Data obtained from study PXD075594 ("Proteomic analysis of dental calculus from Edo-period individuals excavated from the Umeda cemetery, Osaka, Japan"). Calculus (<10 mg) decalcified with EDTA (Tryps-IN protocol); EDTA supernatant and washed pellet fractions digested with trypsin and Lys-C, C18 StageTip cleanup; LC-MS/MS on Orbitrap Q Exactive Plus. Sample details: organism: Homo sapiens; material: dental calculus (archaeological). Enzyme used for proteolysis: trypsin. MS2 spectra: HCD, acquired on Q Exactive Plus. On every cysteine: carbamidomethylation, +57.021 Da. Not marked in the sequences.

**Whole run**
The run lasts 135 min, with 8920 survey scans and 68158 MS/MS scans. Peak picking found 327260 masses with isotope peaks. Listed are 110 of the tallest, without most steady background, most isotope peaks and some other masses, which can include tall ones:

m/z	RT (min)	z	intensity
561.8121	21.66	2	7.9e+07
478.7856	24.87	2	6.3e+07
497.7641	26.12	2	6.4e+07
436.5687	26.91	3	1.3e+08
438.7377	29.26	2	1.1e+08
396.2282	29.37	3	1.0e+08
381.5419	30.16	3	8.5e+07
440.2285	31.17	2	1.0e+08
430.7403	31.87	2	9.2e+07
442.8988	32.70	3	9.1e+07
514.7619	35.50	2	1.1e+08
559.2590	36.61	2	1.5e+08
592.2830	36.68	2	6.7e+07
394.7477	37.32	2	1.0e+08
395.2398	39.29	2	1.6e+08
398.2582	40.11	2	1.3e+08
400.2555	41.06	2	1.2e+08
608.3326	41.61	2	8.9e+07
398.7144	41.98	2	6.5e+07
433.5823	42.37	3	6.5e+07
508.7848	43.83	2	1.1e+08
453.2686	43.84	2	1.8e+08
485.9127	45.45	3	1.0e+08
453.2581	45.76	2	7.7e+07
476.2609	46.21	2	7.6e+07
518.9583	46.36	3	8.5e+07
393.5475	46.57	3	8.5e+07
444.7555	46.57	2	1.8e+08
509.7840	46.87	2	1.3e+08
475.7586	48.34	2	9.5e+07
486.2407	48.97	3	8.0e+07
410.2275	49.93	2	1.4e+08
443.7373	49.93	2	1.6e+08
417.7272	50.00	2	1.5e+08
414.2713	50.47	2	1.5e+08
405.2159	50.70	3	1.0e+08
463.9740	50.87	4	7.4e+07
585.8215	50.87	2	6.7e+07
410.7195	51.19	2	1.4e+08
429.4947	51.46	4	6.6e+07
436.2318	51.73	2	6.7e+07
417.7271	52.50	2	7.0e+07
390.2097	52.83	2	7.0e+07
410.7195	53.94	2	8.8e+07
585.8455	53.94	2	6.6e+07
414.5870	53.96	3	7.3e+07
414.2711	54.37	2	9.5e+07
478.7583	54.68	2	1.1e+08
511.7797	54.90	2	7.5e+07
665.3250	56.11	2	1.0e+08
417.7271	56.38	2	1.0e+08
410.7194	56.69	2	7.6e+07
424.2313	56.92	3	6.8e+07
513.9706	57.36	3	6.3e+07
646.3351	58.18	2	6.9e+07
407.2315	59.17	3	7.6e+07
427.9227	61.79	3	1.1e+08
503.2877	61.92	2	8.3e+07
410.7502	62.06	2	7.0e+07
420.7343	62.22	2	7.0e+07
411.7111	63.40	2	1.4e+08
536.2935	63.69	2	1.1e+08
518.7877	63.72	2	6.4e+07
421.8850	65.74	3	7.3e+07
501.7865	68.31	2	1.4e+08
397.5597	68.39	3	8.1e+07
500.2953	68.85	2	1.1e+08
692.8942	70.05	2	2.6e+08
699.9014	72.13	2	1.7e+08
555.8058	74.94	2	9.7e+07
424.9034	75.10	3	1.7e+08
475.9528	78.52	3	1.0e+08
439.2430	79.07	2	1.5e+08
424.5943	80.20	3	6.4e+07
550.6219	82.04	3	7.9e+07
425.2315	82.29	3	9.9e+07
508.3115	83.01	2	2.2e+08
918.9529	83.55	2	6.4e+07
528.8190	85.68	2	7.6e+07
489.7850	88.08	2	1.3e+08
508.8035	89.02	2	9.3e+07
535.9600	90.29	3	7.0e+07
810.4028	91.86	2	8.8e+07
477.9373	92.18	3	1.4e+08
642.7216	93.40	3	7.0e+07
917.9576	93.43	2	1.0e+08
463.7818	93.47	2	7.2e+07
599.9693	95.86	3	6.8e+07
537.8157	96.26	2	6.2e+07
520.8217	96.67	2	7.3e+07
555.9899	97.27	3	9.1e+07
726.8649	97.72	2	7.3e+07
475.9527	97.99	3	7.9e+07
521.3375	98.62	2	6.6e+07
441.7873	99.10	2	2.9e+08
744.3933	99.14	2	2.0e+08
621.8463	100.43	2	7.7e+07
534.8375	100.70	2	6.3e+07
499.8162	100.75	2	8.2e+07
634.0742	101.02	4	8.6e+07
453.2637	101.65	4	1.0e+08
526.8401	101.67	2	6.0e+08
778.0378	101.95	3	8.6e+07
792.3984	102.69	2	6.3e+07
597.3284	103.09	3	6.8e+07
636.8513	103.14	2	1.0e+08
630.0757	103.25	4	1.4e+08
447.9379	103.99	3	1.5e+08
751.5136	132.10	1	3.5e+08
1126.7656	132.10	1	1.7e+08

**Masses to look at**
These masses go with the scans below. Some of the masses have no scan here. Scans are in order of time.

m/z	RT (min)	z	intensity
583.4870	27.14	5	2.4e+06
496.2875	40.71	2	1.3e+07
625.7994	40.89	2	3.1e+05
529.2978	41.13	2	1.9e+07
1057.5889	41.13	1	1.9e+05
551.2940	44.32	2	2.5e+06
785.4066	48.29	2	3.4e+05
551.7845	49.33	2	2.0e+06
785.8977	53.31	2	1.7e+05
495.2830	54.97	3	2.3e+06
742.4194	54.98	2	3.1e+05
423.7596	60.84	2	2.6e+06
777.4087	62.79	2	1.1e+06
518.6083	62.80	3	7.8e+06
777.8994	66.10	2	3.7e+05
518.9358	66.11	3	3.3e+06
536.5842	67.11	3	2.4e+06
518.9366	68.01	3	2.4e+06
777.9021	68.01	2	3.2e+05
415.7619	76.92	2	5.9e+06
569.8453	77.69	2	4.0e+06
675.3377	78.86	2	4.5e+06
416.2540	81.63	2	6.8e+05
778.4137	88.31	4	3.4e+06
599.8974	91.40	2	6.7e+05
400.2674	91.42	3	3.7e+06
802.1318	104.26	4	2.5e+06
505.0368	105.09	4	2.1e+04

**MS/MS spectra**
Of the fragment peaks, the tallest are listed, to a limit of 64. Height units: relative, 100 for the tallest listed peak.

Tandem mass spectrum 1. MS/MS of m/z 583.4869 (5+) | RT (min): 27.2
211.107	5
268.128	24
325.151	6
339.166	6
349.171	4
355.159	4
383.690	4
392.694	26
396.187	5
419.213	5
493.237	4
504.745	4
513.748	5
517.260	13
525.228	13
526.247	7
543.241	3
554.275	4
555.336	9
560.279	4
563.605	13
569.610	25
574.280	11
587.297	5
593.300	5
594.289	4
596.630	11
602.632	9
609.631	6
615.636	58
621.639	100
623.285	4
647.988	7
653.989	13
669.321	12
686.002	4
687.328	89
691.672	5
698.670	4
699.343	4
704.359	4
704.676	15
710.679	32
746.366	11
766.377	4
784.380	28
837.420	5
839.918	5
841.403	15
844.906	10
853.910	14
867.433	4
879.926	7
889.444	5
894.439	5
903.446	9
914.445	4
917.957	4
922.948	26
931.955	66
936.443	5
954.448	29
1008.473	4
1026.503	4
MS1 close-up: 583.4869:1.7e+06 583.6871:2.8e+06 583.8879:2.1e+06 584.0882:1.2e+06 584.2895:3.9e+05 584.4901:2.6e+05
First choice: EGGKGPRGETGPAGRP(+15.99)GEVGPP(+15.99)GPP(+15.99)GP(+15.99)AGEK - outside chance, 35%; alternatively none of these - favoured, 65%
What each peak is:
517.260,y5
574.280,y6
687.328,y7
784.380,y8
392.694,y8²⁺
841.403,y9
954.448,y10
513.748,b11²⁺
704.359,b15²⁺
853.910,b18²⁺
569.610,b18³⁺
903.446,b19²⁺
602.632,b19³⁺
931.955,b20²⁺
621.639,b20³⁺
653.989,b21³⁺
691.672,b22³⁺
710.679,b23³⁺
669.321,y7-H2O
766.377,y8-H2O
383.690,y8-H2O²⁺
936.443,y10-H2O
355.159,b4-NH3
1008.473,b11-H2O
504.745,b11-H2O²⁺
844.906,b18-H2O²⁺
894.439,b19-H2O²⁺
922.948,b20-H2O²⁺
211.107,internal PP(+15.99)
268.128,internal GPP(+15.99)
325.151,internal GPP(+15.99)G

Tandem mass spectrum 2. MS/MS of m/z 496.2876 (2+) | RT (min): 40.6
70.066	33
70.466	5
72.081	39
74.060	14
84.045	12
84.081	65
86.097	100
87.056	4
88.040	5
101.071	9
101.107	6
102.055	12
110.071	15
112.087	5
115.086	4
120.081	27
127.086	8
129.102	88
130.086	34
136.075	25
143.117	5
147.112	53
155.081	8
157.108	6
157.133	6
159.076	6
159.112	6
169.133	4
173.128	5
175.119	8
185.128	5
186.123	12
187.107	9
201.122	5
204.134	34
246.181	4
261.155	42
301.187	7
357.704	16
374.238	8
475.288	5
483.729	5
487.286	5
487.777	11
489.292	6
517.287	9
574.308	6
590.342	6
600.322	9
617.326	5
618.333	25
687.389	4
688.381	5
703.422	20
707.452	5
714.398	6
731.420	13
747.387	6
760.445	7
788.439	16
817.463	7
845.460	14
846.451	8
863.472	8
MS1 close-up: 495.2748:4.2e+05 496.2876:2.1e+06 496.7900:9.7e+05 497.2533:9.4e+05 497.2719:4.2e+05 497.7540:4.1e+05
First choice: RFGGVTLGGK - probable, 90%
What each peak is:
147.112,y1
204.134,y2
261.155,y3
374.238,y4
475.288,y5
517.287,b5
618.333,b6
731.420,b7
788.439,b8
845.460,b9
129.102,y1-H2O
130.086,y1-NH3
186.123,y2-H2O
187.107,y2-NH3
600.322,b6-H2O
489.292,a5
590.342,a6
703.422,a7
760.445,a8
817.463,a9
487.286,precursor-H2O²⁺
487.777,precursor-NH3²⁺
173.128,internal VT-CO
201.122,internal VT
72.081,Imm-V
74.060,Imm-T
84.081,Imm-K-NH3
86.097,Imm-L/I
101.107,Imm-K
112.087,Imm-R-NH3
120.081,Imm-F

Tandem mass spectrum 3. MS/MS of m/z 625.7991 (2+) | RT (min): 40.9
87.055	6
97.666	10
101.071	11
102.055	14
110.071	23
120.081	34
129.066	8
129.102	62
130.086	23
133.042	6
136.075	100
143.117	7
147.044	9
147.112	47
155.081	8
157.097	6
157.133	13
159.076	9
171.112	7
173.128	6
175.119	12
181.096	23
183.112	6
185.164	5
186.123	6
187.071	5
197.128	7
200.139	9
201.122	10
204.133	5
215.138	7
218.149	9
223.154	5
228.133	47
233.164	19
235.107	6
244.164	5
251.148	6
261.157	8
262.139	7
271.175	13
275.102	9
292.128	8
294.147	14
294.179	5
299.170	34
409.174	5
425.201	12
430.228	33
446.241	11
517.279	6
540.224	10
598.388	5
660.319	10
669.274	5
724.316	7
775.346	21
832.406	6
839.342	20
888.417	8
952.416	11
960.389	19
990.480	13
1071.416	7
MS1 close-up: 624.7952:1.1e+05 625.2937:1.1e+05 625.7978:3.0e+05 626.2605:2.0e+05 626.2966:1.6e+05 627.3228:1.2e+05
First choice: AGVAIDSVEDM(+15.99)K - secure, 99%
What each peak is:
147.112,y1
294.147,y2
409.174,y3
724.316,y6
839.342,y7
952.416,y8
129.066,b2
228.133,b3
299.170,b4
129.102,y1-H2O
130.086,y1-NH3
660.319,y6-CH4SO
775.346,y7-CH4SO
101.071,a2
200.139,a3
271.175,a4
102.055,Imm-E

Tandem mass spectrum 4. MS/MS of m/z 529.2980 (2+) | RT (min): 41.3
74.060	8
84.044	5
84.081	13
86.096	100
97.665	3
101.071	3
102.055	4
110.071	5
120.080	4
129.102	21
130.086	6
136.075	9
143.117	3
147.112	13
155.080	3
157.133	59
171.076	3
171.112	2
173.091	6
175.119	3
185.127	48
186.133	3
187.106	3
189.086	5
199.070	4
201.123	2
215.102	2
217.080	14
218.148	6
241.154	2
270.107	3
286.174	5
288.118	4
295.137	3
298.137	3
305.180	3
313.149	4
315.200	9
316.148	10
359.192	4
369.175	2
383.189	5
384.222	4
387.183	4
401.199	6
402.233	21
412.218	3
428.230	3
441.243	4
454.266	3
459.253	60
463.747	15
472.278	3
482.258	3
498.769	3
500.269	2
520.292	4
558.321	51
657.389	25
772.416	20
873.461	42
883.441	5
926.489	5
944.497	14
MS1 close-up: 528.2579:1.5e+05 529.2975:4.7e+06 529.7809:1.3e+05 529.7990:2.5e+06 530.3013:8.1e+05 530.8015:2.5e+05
First choice: LATDVVGPSAK - secure, 99%
What each peak is:
147.112,y1
218.148,y2
305.180,y3
402.233,y4
459.253,y5
558.321,y6
657.389,y7
772.416,y8
873.461,y9
944.497,y10
185.127,b2
286.174,b3
401.199,b4
500.269,b5
129.102,y1-H2O
130.086,y1-NH3
201.123,y2-NH3
384.222,y4-H2O
441.243,y5-H2O
428.230,y9-H2O²⁺
926.489,y10-H2O
463.747,y10-H2O²⁺
383.189,b4-H2O
482.258,b5-H2O
157.133,a2
520.292,precursor-H2O²⁺
155.080,internal GP
173.091,internal AT
187.106,internal DV-CO
189.086,internal TD-CO
199.070,internal TD-H2O
215.102,internal DV
217.080,internal TD
270.107,internal ATD-H2O
288.118,internal ATD
298.137,internal TDV-H2O
313.149,internal GPSA
316.148,internal TDV
387.183,internal ATDV
74.060,Imm-T
84.081,Imm-K-NH3
86.096,Imm-L/I
186.133,b2+i

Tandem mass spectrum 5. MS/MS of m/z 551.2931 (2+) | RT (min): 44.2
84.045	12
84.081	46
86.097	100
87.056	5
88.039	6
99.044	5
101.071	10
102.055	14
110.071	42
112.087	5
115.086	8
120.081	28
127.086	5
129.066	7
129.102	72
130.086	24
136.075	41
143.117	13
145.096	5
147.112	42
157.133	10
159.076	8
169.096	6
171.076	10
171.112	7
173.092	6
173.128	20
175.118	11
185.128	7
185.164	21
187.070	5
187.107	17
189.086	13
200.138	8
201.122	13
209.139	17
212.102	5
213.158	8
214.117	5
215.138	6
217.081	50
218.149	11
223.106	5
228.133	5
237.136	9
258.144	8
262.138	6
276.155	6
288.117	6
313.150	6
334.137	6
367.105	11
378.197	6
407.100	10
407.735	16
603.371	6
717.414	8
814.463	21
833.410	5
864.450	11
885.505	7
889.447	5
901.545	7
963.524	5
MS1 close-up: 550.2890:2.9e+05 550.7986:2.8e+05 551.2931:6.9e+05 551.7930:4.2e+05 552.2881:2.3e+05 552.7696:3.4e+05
First choice: TDAPNTLIEK - secure, 99%
What each peak is:
147.112,y1
276.155,y2
603.371,y5
717.414,y6
814.463,y7
407.735,y7²⁺
885.505,y8
217.081,b2
288.117,b3
129.102,y1-H2O
130.086,y1-NH3
258.144,y2-H2O
189.086,a2
313.150,internal PNT
84.045,Imm-E-H2O
84.081,Imm-K-NH3
86.097,Imm-L/I
87.056,Imm-N
88.039,Imm-D
102.055,Imm-E

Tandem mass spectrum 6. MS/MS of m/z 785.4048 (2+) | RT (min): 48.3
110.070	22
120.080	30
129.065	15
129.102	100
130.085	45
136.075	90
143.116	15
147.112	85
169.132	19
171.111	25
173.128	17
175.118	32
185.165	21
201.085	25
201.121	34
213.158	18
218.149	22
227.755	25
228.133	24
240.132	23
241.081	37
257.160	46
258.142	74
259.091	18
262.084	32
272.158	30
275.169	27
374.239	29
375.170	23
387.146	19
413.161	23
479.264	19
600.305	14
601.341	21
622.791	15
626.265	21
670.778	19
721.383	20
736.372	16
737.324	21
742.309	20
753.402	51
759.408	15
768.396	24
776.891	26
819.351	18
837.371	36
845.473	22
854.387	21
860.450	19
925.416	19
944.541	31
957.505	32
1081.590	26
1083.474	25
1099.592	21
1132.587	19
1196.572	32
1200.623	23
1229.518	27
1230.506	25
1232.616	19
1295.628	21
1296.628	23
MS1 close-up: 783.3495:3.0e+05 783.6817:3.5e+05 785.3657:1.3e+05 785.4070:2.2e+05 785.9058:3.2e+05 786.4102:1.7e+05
First choice: M(+15.99)NLNHVEATGLVQK - secure, 99%
What each peak is:
147.112,y1
275.169,y2
374.239,y3
845.473,y8
944.541,y9
1081.590,y10
262.084,b2
375.170,b3
626.265,b5
854.387,b7
925.416,b8
1083.474,b10
1196.572,b11
1295.628,b12
129.102,y1-H2O
130.085,y1-NH3
257.160,y2-H2O
258.142,y2-NH3
837.371,b7-NH3
753.402,precursor-CH4SO²⁺
776.891,precursor-NH3²⁺
272.158,internal TGL
110.070,Imm-H
1296.628,b12+i

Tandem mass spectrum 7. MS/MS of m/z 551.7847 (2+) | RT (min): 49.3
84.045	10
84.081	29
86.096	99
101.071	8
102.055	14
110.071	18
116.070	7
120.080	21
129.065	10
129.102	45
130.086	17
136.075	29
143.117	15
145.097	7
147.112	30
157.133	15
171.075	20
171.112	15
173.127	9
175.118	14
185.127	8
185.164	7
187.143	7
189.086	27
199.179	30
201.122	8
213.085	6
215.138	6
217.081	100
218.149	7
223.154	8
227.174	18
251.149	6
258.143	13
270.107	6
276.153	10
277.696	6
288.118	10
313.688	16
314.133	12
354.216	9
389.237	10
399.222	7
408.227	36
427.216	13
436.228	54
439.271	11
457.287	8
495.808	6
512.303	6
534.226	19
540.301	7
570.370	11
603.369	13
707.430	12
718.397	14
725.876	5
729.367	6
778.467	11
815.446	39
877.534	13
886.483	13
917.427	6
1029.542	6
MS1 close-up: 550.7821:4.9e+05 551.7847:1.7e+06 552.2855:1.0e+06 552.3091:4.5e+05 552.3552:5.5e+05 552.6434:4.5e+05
Compared with scan 5, this peptide measures about 0.98 Da heavier. Recurring here: that scan's b2, b3, y1, y2 and y5. Shifted by that mass, divided by the ion's charge: scan 5's y6 to 718.397, y7 to 815.446, y7²⁺ to 408.227, y8 to 886.483.
First choice: TDAPN(+0.98)TLIEK - secure, 99%
What each peak is:
147.112,y1
276.153,y2
389.237,y3
603.369,y5
718.397,y6
815.446,y7
408.227,y7²⁺
886.483,y8
217.081,b2
288.118,b3
129.102,y1-H2O
130.086,y1-NH3
258.143,y2-H2O
399.222,y7-H2O²⁺
270.107,b3-H2O
189.086,a2
187.143,internal TL-CO
199.179,internal LI-CO
213.085,internal PN(+0.98)
215.138,internal TL
227.174,internal LI
314.133,internal PN(+0.98)T
427.216,internal PN(+0.98)TL
540.301,internal PN(+0.98)TLI
84.045,Imm-E-H2O
84.081,Imm-K-NH3
86.096,Imm-L/I
102.055,Imm-E

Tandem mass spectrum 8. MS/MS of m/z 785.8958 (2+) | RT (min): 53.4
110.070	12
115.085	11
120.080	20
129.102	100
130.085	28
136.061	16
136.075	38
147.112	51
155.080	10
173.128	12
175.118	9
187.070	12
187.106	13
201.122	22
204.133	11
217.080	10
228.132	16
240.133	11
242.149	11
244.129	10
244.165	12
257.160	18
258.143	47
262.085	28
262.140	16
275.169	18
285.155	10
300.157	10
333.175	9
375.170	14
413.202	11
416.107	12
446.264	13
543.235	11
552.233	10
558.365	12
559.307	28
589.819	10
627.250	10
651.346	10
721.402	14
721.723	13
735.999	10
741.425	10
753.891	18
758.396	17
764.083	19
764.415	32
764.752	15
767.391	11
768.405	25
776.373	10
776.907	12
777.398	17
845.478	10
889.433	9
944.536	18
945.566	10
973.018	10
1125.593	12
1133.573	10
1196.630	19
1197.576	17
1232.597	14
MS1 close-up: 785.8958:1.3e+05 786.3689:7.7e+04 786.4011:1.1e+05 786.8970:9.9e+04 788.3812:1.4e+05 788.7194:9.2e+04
Compared with scan 6, the neutral mass is about 0.98 Da heavier. The peaks in common include that scan's b2, b3, y1, y2, y8 and y9. Moved by the same mass: that scan's b5 to 627.250, b11 to 1197.576.
First choice: M(+15.99)NLN(+0.98)HVEATGLVQK - secure, 98%
What each peak is:
147.112,y1
275.169,y2
845.478,y8
944.536,y9
1196.630,y11
262.085,b2
375.170,b3
627.250,b5
1197.576,b11
129.102,y1-H2O
130.085,y1-NH3
257.160,y2-H2O
258.143,y2-NH3
589.819,y11-H2O²⁺
776.907,precursor-H2O²⁺
777.398,precursor-NH3²⁺
300.157,internal VEA
110.070,Imm-H

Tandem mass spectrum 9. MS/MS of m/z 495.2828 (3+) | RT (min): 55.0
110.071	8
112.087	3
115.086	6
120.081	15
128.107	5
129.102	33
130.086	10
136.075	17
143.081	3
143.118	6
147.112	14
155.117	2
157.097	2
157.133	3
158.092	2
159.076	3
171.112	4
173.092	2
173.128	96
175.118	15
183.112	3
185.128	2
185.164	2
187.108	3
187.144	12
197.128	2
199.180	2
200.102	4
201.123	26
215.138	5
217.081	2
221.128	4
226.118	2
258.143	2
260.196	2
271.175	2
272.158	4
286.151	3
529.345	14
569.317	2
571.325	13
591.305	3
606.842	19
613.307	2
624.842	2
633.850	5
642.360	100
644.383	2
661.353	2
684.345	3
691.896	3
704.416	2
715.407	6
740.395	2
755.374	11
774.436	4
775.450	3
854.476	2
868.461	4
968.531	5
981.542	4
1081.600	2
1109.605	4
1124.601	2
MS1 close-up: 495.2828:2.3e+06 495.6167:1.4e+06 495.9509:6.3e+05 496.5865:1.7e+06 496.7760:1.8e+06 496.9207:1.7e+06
First choice: TVAAGVNRADLLQR - probable, 85%; alternatively TVAAGVNRADILQR - outside chance, 15%
What each peak is for the leading candidate:
175.118,y1
529.345,y4
715.407,y6
571.325,y10²⁺
606.842,y11²⁺
642.360,y12²⁺
691.896,y13²⁺
201.123,b2
272.158,b3
158.092,y1-NH3
286.151,y2-NH3
854.476,y7-NH3
968.531,y8-NH3
633.850,y12-NH3²⁺
183.112,b2-H2O
173.128,a2
115.086,internal AA-CO
129.102,internal GV-CO
143.081,internal AA
143.118,internal VA-CO
157.097,internal GV
171.112,internal VA
200.102,internal AAG
112.087,Imm-R-NH3

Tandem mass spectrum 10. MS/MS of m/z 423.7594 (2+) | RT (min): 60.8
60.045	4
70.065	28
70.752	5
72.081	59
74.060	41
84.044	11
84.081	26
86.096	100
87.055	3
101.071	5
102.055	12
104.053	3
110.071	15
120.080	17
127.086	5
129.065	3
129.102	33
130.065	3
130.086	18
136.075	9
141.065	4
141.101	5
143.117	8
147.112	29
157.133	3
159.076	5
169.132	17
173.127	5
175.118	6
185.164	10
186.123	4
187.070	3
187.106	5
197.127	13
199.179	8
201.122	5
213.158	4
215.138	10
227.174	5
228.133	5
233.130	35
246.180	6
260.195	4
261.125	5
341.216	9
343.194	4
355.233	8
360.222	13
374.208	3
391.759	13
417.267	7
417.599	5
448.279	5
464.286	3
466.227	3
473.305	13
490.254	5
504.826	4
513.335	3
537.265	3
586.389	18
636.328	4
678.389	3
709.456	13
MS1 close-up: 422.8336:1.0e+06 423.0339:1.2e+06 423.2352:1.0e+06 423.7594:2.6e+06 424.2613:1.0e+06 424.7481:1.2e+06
First choice: M(+15.99)ILINVK - secure, 98%
What each peak is:
147.112,y1
246.180,y2
360.222,y3
473.305,y4
586.389,y5
261.125,b2
374.208,b3
129.102,y1-H2O
130.086,y1-NH3
343.194,y3-NH3
197.127,b2-CH4SO
233.130,a2
391.759,precursor-CH4SO²⁺
199.179,internal IL-CO
227.174,internal IL
228.133,internal IN
341.216,internal LIN
72.081,Imm-V
84.081,Imm-K-NH3
86.096,Imm-L/I
87.055,Imm-N
104.053,Imm-M

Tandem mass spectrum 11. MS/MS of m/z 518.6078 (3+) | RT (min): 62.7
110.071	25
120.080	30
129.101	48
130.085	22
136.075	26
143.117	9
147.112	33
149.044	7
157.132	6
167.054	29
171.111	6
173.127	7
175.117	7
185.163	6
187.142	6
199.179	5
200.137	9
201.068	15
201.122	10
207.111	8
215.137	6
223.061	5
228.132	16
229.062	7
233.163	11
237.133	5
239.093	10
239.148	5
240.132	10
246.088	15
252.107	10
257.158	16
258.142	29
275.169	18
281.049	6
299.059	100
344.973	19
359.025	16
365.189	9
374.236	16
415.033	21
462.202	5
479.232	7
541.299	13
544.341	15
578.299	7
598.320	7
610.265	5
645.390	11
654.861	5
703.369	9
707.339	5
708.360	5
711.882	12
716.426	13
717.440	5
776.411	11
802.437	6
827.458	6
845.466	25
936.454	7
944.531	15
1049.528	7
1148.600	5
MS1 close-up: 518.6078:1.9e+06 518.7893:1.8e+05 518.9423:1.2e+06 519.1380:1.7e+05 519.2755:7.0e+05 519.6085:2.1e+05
Relative to scan 6, the neutral mass is about 15.99 Da lighter. Shared peaks include scan 6's y1, y2, y3, y8 and y9. Moved by the same mass: scan 6's b2 to 246.088.
First choice: MNLNHVEATGLVQK - secure, 99%
What each peak is:
147.112,y1
275.169,y2
374.236,y3
544.341,y5
645.390,y6
716.426,y7
845.466,y8
944.531,y9
541.299,y10²⁺
598.320,y11²⁺
654.861,y12²⁺
711.882,y13²⁺
246.088,b2
129.101,y1-H2O
130.085,y1-NH3
257.158,y2-H2O
258.142,y2-NH3
827.458,y8-H2O
703.369,y13-NH3²⁺
229.062,b2-NH3
365.189,internal LNH
479.232,internal NLNH
110.071,Imm-H

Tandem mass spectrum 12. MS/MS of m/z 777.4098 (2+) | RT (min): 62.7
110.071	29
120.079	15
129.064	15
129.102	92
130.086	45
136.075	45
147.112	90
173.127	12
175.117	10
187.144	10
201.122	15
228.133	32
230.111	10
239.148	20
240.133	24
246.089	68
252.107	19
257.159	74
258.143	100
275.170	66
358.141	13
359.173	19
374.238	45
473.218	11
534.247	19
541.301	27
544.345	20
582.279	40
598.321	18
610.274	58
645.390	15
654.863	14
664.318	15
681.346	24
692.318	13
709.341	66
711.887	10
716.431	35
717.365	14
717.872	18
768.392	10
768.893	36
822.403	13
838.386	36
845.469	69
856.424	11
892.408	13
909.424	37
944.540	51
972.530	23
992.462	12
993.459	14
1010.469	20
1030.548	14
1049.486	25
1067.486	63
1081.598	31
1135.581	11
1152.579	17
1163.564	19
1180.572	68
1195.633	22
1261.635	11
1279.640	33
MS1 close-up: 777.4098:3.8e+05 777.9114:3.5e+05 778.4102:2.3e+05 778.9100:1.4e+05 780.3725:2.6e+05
The same neutral mass as scan 11, in a different charge state and at about the same time. The peaks in common include scan 11's y6, y7, y8, y9, y10²⁺, y11²⁺, y12²⁺ and y13²⁺.
First choice: MNLNHVEATGLVQK - secure, 99%
What each peak is:
147.112,y1
275.170,y2
374.238,y3
544.345,y5
645.390,y6
716.431,y7
845.469,y8
944.540,y9
1081.598,y10
541.301,y10²⁺
1195.633,y11
598.321,y11²⁺
654.863,y12²⁺
711.887,y13²⁺
246.089,b2
359.173,b3
473.218,b4
610.274,b5
709.341,b6
838.386,b7
909.424,b8
1010.469,b9
1067.486,b10
534.247,b10²⁺
1180.572,b11
1279.640,b12
129.102,y1-H2O
130.086,y1-NH3
257.159,y2-H2O
258.143,y2-NH3
692.318,b6-NH3
992.462,b9-H2O
1049.486,b10-H2O
582.279,b11-NH3²⁺
1261.635,b12-H2O
681.346,a6
1152.579,a11
768.392,precursor-H2O²⁺
768.893,precursor-NH3²⁺
228.133,internal NL
230.111,internal ATG
252.107,internal NH
110.071,Imm-H
993.459,b9-H2O+i

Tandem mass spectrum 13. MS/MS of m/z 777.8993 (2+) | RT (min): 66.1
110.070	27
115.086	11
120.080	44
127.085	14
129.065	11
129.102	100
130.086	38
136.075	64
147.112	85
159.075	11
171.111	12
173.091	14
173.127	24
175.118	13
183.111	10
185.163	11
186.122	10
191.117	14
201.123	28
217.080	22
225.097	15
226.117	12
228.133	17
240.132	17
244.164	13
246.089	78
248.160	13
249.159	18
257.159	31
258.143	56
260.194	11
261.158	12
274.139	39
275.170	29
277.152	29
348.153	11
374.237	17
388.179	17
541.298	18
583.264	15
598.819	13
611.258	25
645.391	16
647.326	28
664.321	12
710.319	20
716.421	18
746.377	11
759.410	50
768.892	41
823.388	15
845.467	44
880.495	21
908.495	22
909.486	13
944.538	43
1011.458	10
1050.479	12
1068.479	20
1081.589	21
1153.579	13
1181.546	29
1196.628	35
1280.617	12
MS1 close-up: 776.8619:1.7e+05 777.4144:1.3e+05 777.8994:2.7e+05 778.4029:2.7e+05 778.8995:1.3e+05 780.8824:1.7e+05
Relative to scan 12, this peptide measures about 0.98 Da heavier. Shared peaks include scan 12's y2, y3, y6, y7, y8, y9, y10 and y10²⁺. Shifted by that mass: scan 12's b5 to 611.258, b6 to 710.319, b9 to 1011.458, b10 to 1068.479, b11 to 1181.546.
First choice: MNLN(+0.98)HVEATGLVQK - secure, 99%
What each peak is:
147.112,y1
275.170,y2
374.237,y3
645.391,y6
716.421,y7
845.467,y8
944.538,y9
1081.589,y10
541.298,y10²⁺
1196.628,y11
598.819,y11²⁺
246.089,b2
611.258,b5
710.319,b6
1011.458,b9
1068.479,b10
1181.546,b11
1280.617,b12
129.102,y1-H2O
130.086,y1-NH3
257.159,y2-H2O
258.143,y2-NH3
1050.479,b10-H2O
583.264,a5
768.892,precursor-H2O²⁺
159.075,internal TG
171.111,internal GL
173.091,internal AT
228.133,internal NL
110.070,Imm-H

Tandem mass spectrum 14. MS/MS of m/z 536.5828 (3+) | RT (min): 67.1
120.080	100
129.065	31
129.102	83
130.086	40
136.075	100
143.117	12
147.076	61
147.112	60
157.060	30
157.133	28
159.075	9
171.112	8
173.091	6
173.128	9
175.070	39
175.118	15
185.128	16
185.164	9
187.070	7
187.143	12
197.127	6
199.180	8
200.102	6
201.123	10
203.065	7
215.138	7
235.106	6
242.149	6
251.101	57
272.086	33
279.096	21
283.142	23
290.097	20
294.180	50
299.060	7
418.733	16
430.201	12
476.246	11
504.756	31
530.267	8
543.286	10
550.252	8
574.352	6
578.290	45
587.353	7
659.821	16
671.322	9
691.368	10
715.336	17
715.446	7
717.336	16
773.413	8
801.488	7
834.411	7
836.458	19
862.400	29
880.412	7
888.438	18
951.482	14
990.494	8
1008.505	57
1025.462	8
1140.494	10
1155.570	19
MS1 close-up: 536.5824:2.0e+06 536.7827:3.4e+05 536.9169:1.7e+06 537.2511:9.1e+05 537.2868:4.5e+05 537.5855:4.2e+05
First choice: SSDYFGN(+0.98)GRVTEFK - secure, 99%
What each peak is:
147.112,y1
294.180,y2
836.458,y7
418.733,y7²⁺
951.482,y8
476.246,y8²⁺
1008.505,y9
504.756,y9²⁺
1155.570,y10
578.290,y10²⁺
659.821,y11²⁺
717.336,y12²⁺
175.070,b2
290.097,b3
129.102,y1-H2O
130.086,y1-NH3
990.494,y9-H2O
157.060,b2-H2O
272.086,b3-H2O
147.076,a2
173.128,internal VT-CO
201.123,internal VT
203.065,internal SD
251.101,internal DY-CO
279.096,internal DY
120.080,Imm-F
136.075,Imm-Y

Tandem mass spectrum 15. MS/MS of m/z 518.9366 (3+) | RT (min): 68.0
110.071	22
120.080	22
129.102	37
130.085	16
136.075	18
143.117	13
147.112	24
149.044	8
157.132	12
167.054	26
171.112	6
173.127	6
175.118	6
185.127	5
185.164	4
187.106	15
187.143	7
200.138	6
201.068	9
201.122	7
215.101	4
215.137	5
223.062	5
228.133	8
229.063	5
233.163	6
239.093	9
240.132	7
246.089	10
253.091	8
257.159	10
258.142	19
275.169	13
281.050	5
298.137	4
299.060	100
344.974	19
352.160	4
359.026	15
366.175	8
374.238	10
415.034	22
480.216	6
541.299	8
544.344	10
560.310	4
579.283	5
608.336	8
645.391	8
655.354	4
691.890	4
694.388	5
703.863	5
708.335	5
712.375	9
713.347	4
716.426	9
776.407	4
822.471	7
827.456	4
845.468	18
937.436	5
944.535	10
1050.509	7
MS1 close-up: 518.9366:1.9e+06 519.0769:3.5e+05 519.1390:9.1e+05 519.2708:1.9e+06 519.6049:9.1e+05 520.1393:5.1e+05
Same neutral mass as scan 13, at another charge, but 2 min later. Recurring here: that scan's y1, y2, y3, y6, y7, y8, y9 and y10²⁺.
First choice: MNLN(+0.98)HVEATGLVQK - probable, 95%
What each peak is:
147.112,y1
275.169,y2
374.238,y3
544.344,y5
645.391,y6
716.426,y7
845.468,y8
944.535,y9
541.299,y10²⁺
655.354,y12²⁺
712.375,y13²⁺
246.089,b2
129.102,y1-H2O
130.085,y1-NH3
257.159,y2-H2O
258.142,y2-NH3
827.456,y8-H2O
703.863,y13-NH3²⁺
229.063,b2-NH3
352.160,internal N(+0.98)HV
366.175,internal LN(+0.98)H
480.216,internal NLN(+0.98)H
110.071,Imm-H

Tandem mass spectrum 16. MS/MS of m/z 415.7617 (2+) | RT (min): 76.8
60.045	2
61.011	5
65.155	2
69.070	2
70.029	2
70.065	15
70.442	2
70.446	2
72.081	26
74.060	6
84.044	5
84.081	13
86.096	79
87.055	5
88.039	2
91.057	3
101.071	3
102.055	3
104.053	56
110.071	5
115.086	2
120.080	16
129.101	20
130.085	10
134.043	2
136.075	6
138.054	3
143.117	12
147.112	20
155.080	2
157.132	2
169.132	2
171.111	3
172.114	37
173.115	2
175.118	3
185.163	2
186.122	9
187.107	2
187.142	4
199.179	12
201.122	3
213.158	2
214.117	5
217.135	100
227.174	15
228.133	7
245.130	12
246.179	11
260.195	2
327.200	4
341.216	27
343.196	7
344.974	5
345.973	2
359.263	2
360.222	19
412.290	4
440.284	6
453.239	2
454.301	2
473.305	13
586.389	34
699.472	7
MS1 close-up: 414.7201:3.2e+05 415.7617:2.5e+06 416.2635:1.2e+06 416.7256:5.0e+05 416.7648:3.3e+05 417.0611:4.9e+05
Against scan 10, this peptide measures about 16.00 Da lighter. Recurring here: that scan's y1, y2, y3, y4 and y5. Shifted by that mass: scan 10's b2 to 245.130.
First choice: MILINVK - secure, 99%
What each peak is:
147.112,y1
246.179,y2
360.222,y3
473.305,y4
586.389,y5
699.472,y6
245.130,b2
129.101,y1-H2O
130.085,y1-NH3
343.196,y3-NH3
217.135,a2
186.122,internal NV-CO
199.179,internal IL-CO
214.117,internal NV
227.174,internal IL
228.133,internal IN
327.200,internal INV
341.216,internal LIN
440.284,internal LINV
454.301,internal ILIN
72.081,Imm-V
84.081,Imm-K-NH3
86.096,Imm-L/I
87.055,Imm-N
104.053,Imm-M

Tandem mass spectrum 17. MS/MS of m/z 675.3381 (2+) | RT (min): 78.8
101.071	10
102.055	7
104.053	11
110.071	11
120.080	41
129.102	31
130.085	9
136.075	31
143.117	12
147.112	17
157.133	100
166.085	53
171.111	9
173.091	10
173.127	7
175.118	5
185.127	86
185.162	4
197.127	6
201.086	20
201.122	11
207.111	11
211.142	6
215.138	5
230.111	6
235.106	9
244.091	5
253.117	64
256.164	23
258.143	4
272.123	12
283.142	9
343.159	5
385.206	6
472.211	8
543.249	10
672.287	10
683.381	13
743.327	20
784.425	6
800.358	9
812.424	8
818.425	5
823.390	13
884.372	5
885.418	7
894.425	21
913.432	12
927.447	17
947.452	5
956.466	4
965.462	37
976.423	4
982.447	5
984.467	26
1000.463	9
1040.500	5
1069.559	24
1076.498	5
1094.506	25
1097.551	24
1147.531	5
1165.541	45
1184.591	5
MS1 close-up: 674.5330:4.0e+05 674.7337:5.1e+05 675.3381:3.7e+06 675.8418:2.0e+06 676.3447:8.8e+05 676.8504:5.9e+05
First choice: ALAEAAREN(+0.98)GLSF - secure, 99%
What each peak is:
166.085,y1
253.117,y2
823.390,y7
894.425,y8
965.462,y9
1094.506,y10
1165.541,y11
185.127,b2
256.164,b3
385.206,b4
683.381,b7
812.424,b8
927.447,b9
984.467,b10
1097.551,b11
1184.591,b12
235.106,y2-H2O
947.452,y9-H2O
1076.498,y10-H2O
1147.531,y11-H2O
157.133,a2
784.425,a8
1069.559,a11
143.117,internal GL-CO
171.111,internal GL
173.091,internal AE-CO
173.127,internal LS-CO
201.086,internal AE
201.122,internal LS
258.143,internal GLS
272.123,internal AEA
343.159,internal AEAA
472.211,internal AREN(+0.98)
102.055,Imm-E
120.080,Imm-F

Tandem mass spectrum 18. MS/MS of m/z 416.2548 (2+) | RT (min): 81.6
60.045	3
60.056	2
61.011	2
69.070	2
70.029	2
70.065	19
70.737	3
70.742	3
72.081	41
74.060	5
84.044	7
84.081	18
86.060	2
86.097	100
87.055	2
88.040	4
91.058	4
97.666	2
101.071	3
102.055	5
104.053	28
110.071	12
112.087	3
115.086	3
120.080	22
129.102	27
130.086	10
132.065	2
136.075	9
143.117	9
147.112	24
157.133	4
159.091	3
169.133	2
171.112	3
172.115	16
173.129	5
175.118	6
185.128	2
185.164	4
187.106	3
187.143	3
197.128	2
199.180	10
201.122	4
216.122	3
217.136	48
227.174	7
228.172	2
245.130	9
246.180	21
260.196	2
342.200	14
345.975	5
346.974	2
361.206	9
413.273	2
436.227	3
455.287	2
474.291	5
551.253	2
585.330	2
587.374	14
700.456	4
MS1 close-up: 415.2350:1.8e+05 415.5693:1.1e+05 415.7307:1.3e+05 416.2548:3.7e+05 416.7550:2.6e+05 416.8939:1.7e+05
Compared with scan 16, this peptide measures about 0.99 Da heavier. Recurring here: that scan's b2, y1 and y2. Shifted by that mass: that scan's y3 to 361.206, y4 to 474.291, y5 to 587.374, y6 to 700.456.
First choice: MILIN(+0.98)VK - probable, 95%
What each peak is:
147.112,y1
246.180,y2
361.206,y3
474.291,y4
587.374,y5
700.456,y6
245.130,b2
129.102,y1-H2O
130.086,y1-NH3
228.172,y2-H2O
217.136,a2
199.180,internal IL-CO
227.174,internal IL
342.200,internal LIN(+0.98)
455.287,internal ILIN(+0.98)
72.081,Imm-V
84.081,Imm-K-NH3
86.097,Imm-L/I
104.053,Imm-M

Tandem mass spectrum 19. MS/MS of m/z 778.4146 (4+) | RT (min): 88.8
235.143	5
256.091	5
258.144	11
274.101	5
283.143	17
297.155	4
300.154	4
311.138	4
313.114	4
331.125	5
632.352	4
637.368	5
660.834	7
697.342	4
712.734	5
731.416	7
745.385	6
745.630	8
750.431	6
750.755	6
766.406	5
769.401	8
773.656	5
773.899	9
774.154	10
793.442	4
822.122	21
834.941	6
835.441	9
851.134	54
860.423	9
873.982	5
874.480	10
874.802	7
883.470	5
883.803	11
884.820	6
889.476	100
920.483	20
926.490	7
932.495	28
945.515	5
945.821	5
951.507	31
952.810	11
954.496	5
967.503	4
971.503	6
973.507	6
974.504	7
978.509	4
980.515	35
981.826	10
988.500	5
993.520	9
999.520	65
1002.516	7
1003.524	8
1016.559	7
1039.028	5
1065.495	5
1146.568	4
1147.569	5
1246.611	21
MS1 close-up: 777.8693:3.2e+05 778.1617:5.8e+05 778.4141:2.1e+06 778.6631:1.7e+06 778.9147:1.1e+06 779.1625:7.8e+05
First choice: LGSGEDSSQIIVRVPPRTAPEPGETVYVR as its M+1 isotope - secure, 98%
What each peak is:
637.368,y5
766.406,y6
920.483,y8
1146.568,y10
834.941,y15²⁺
712.734,y19³⁺
750.431,y20³⁺
822.122,y22³⁺
851.134,y23³⁺
889.476,y24³⁺
932.495,y25³⁺
951.507,y26³⁺
980.515,y27³⁺
999.520,y28³⁺
258.144,b3
297.155,b4-H2O
973.507,b19-H2O²⁺
773.656,precursor-H2O⁴⁺
773.899,precursor-NH3⁴⁺
256.091,internal SGE-H2O
274.101,internal SGE
331.125,internal GSGE
774.154,precursor-NH3⁴⁺+i
835.441,y15²⁺+i
1147.569,y10+i

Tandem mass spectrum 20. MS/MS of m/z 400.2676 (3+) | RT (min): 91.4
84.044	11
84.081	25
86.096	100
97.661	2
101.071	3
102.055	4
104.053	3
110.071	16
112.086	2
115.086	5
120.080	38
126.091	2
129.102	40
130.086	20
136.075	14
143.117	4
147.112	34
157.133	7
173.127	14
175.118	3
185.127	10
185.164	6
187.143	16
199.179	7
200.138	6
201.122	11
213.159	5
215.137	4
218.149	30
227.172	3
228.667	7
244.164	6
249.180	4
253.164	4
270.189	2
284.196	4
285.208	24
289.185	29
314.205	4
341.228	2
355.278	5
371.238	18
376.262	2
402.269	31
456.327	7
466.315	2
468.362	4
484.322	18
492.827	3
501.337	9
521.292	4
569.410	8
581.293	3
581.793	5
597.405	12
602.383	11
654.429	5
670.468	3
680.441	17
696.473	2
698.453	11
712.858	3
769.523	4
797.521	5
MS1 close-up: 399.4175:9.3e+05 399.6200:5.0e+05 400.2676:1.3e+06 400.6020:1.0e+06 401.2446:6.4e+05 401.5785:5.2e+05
First choice: TLRLITVLAAK - secure, 99%
What each peak is:
147.112,y1
218.149,y2
289.185,y3
402.269,y4
501.337,y5
602.383,y6
492.827,y9²⁺
215.137,b2
371.238,b3
484.322,b4
597.405,b5
698.453,b6
797.521,b7
129.102,y1-H2O
130.086,y1-NH3
200.138,y2-H2O
201.122,y2-NH3
466.315,b4-H2O
680.441,b6-H2O
187.143,a2
456.327,a4
569.410,a5
769.523,a7
157.133,internal LA-CO
185.127,internal LA
185.164,internal VL-CO
199.179,internal LI-CO
213.159,internal VL
227.172,internal LI
270.189,internal LR
284.196,internal VLA
314.205,internal ITV
84.081,Imm-K-NH3
86.096,Imm-L/I
112.086,Imm-R-NH3

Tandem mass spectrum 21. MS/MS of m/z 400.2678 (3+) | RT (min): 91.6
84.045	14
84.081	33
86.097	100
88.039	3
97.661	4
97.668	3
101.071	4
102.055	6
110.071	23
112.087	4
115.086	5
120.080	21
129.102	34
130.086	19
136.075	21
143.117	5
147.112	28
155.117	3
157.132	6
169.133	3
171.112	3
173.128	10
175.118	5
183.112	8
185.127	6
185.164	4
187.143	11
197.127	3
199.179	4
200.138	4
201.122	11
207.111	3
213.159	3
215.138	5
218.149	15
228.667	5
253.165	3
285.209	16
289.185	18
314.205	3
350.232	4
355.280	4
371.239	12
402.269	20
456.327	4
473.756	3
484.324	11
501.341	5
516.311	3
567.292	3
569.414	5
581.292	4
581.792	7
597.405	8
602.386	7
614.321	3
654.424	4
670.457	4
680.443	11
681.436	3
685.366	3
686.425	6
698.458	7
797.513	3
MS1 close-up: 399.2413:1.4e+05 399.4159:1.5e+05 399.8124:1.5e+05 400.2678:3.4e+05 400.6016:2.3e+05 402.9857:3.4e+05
The same precursor as scan 20 and at about the same time. Recurring here: that scan's b6, b7, y1, y2, y3, y4, y5 and y6.
First choice: TLRLITVLAAK - secure, 99%
What each peak is:
147.112,y1
218.149,y2
289.185,y3
402.269,y4
501.341,y5
602.386,y6
215.138,b2
371.239,b3
484.324,b4
597.405,b5
698.458,b6
797.513,b7
129.102,y1-H2O
130.086,y1-NH3
200.138,y2-H2O
201.122,y2-NH3
197.127,b2-H2O
680.443,b6-H2O
187.143,a2
456.327,a4
569.414,a5
670.457,a6
157.132,internal LA-CO
185.127,internal LA
185.164,internal VL-CO
213.159,internal VL
314.205,internal ITV
84.081,Imm-K-NH3
86.097,Imm-L/I
112.087,Imm-R-NH3

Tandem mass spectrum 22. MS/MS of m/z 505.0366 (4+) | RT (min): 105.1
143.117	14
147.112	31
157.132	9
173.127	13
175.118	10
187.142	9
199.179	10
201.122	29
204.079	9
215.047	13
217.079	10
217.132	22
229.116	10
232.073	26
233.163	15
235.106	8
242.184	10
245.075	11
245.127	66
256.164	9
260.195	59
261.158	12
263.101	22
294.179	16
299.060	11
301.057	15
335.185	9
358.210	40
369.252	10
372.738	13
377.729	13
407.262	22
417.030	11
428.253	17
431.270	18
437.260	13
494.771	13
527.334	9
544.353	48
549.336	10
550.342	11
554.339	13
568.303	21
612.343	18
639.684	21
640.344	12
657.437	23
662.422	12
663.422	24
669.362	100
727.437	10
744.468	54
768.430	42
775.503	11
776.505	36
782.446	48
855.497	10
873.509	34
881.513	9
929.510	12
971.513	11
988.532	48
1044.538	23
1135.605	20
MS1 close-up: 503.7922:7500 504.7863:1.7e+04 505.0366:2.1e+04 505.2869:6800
First choice: VGIRVQDIFDESILRQK as its M+1 isotope - outside chance, 30%; alternatively VGIRVQDLFDESILRQK as its M+1 isotope - outside chance, 30%; alternatively VGLRVQDLFDESILRQK as its M+1 isotope - outside chance, 30%
What each peak is for the leading candidate:
147.112,y1
431.270,y3
544.353,y4
657.437,y5
744.468,y6
372.738,y6²⁺
873.509,y7
437.260,y7²⁺
988.532,y8
494.771,y8²⁺
1135.605,y9
568.303,y9²⁺
639.684,y16³⁺
768.430,b7
881.513,b8
727.437,y6-NH3
855.497,y7-H2O
428.253,y7-H2O²⁺
971.513,y8-NH3
242.184,a3

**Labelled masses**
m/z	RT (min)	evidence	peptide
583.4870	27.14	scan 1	EGGKGPRGETGPAGRP(+15.99)GEVGPP(+15.99)GPP(+15.99)GP(+15.99)AGEK (only a guess)
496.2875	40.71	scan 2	RFGGVTLGGK
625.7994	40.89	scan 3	AGVAIDSVEDM(+15.99)K
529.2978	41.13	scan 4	LATDVVGPSAK
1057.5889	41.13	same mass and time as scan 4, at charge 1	LATDVVGPSAK
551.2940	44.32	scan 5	TDAPNTLIEK
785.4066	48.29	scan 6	M(+15.99)NLNHVEATGLVQK
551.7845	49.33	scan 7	TDAPN(+0.98)TLIEK
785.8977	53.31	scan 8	M(+15.99)NLN(+0.98)HVEATGLVQK
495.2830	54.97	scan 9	TVAAGVNRADLLQR
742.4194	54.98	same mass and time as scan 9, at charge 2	TVAAGVNRADLLQR
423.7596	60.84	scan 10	M(+15.99)ILINVK
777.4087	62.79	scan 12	MNLNHVEATGLVQK
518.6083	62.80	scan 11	MNLNHVEATGLVQK
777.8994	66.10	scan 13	MNLN(+0.98)HVEATGLVQK
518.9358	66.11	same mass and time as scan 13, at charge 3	MNLN(+0.98)HVEATGLVQK
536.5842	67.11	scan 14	SSDYFGN(+0.98)GRVTEFK
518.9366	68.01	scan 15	MNLN(+0.98)HVEATGLVQK
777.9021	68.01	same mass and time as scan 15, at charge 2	MNLN(+0.98)HVEATGLVQK
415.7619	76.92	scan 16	MILINVK
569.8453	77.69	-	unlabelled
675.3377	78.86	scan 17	ALAEAAREN(+0.98)GLSF
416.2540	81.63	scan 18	MILIN(+0.98)VK
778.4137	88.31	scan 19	LGSGEDSSQIIVRVPPRTAPEPGETVYVR as its M+1 isotope
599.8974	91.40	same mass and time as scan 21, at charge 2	TLRLITVLAAK
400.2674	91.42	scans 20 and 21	TLRLITVLAAK
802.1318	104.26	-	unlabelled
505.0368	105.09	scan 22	VGIRVQDIFDESILRQK as its M+1 isotope (I or L uncertain)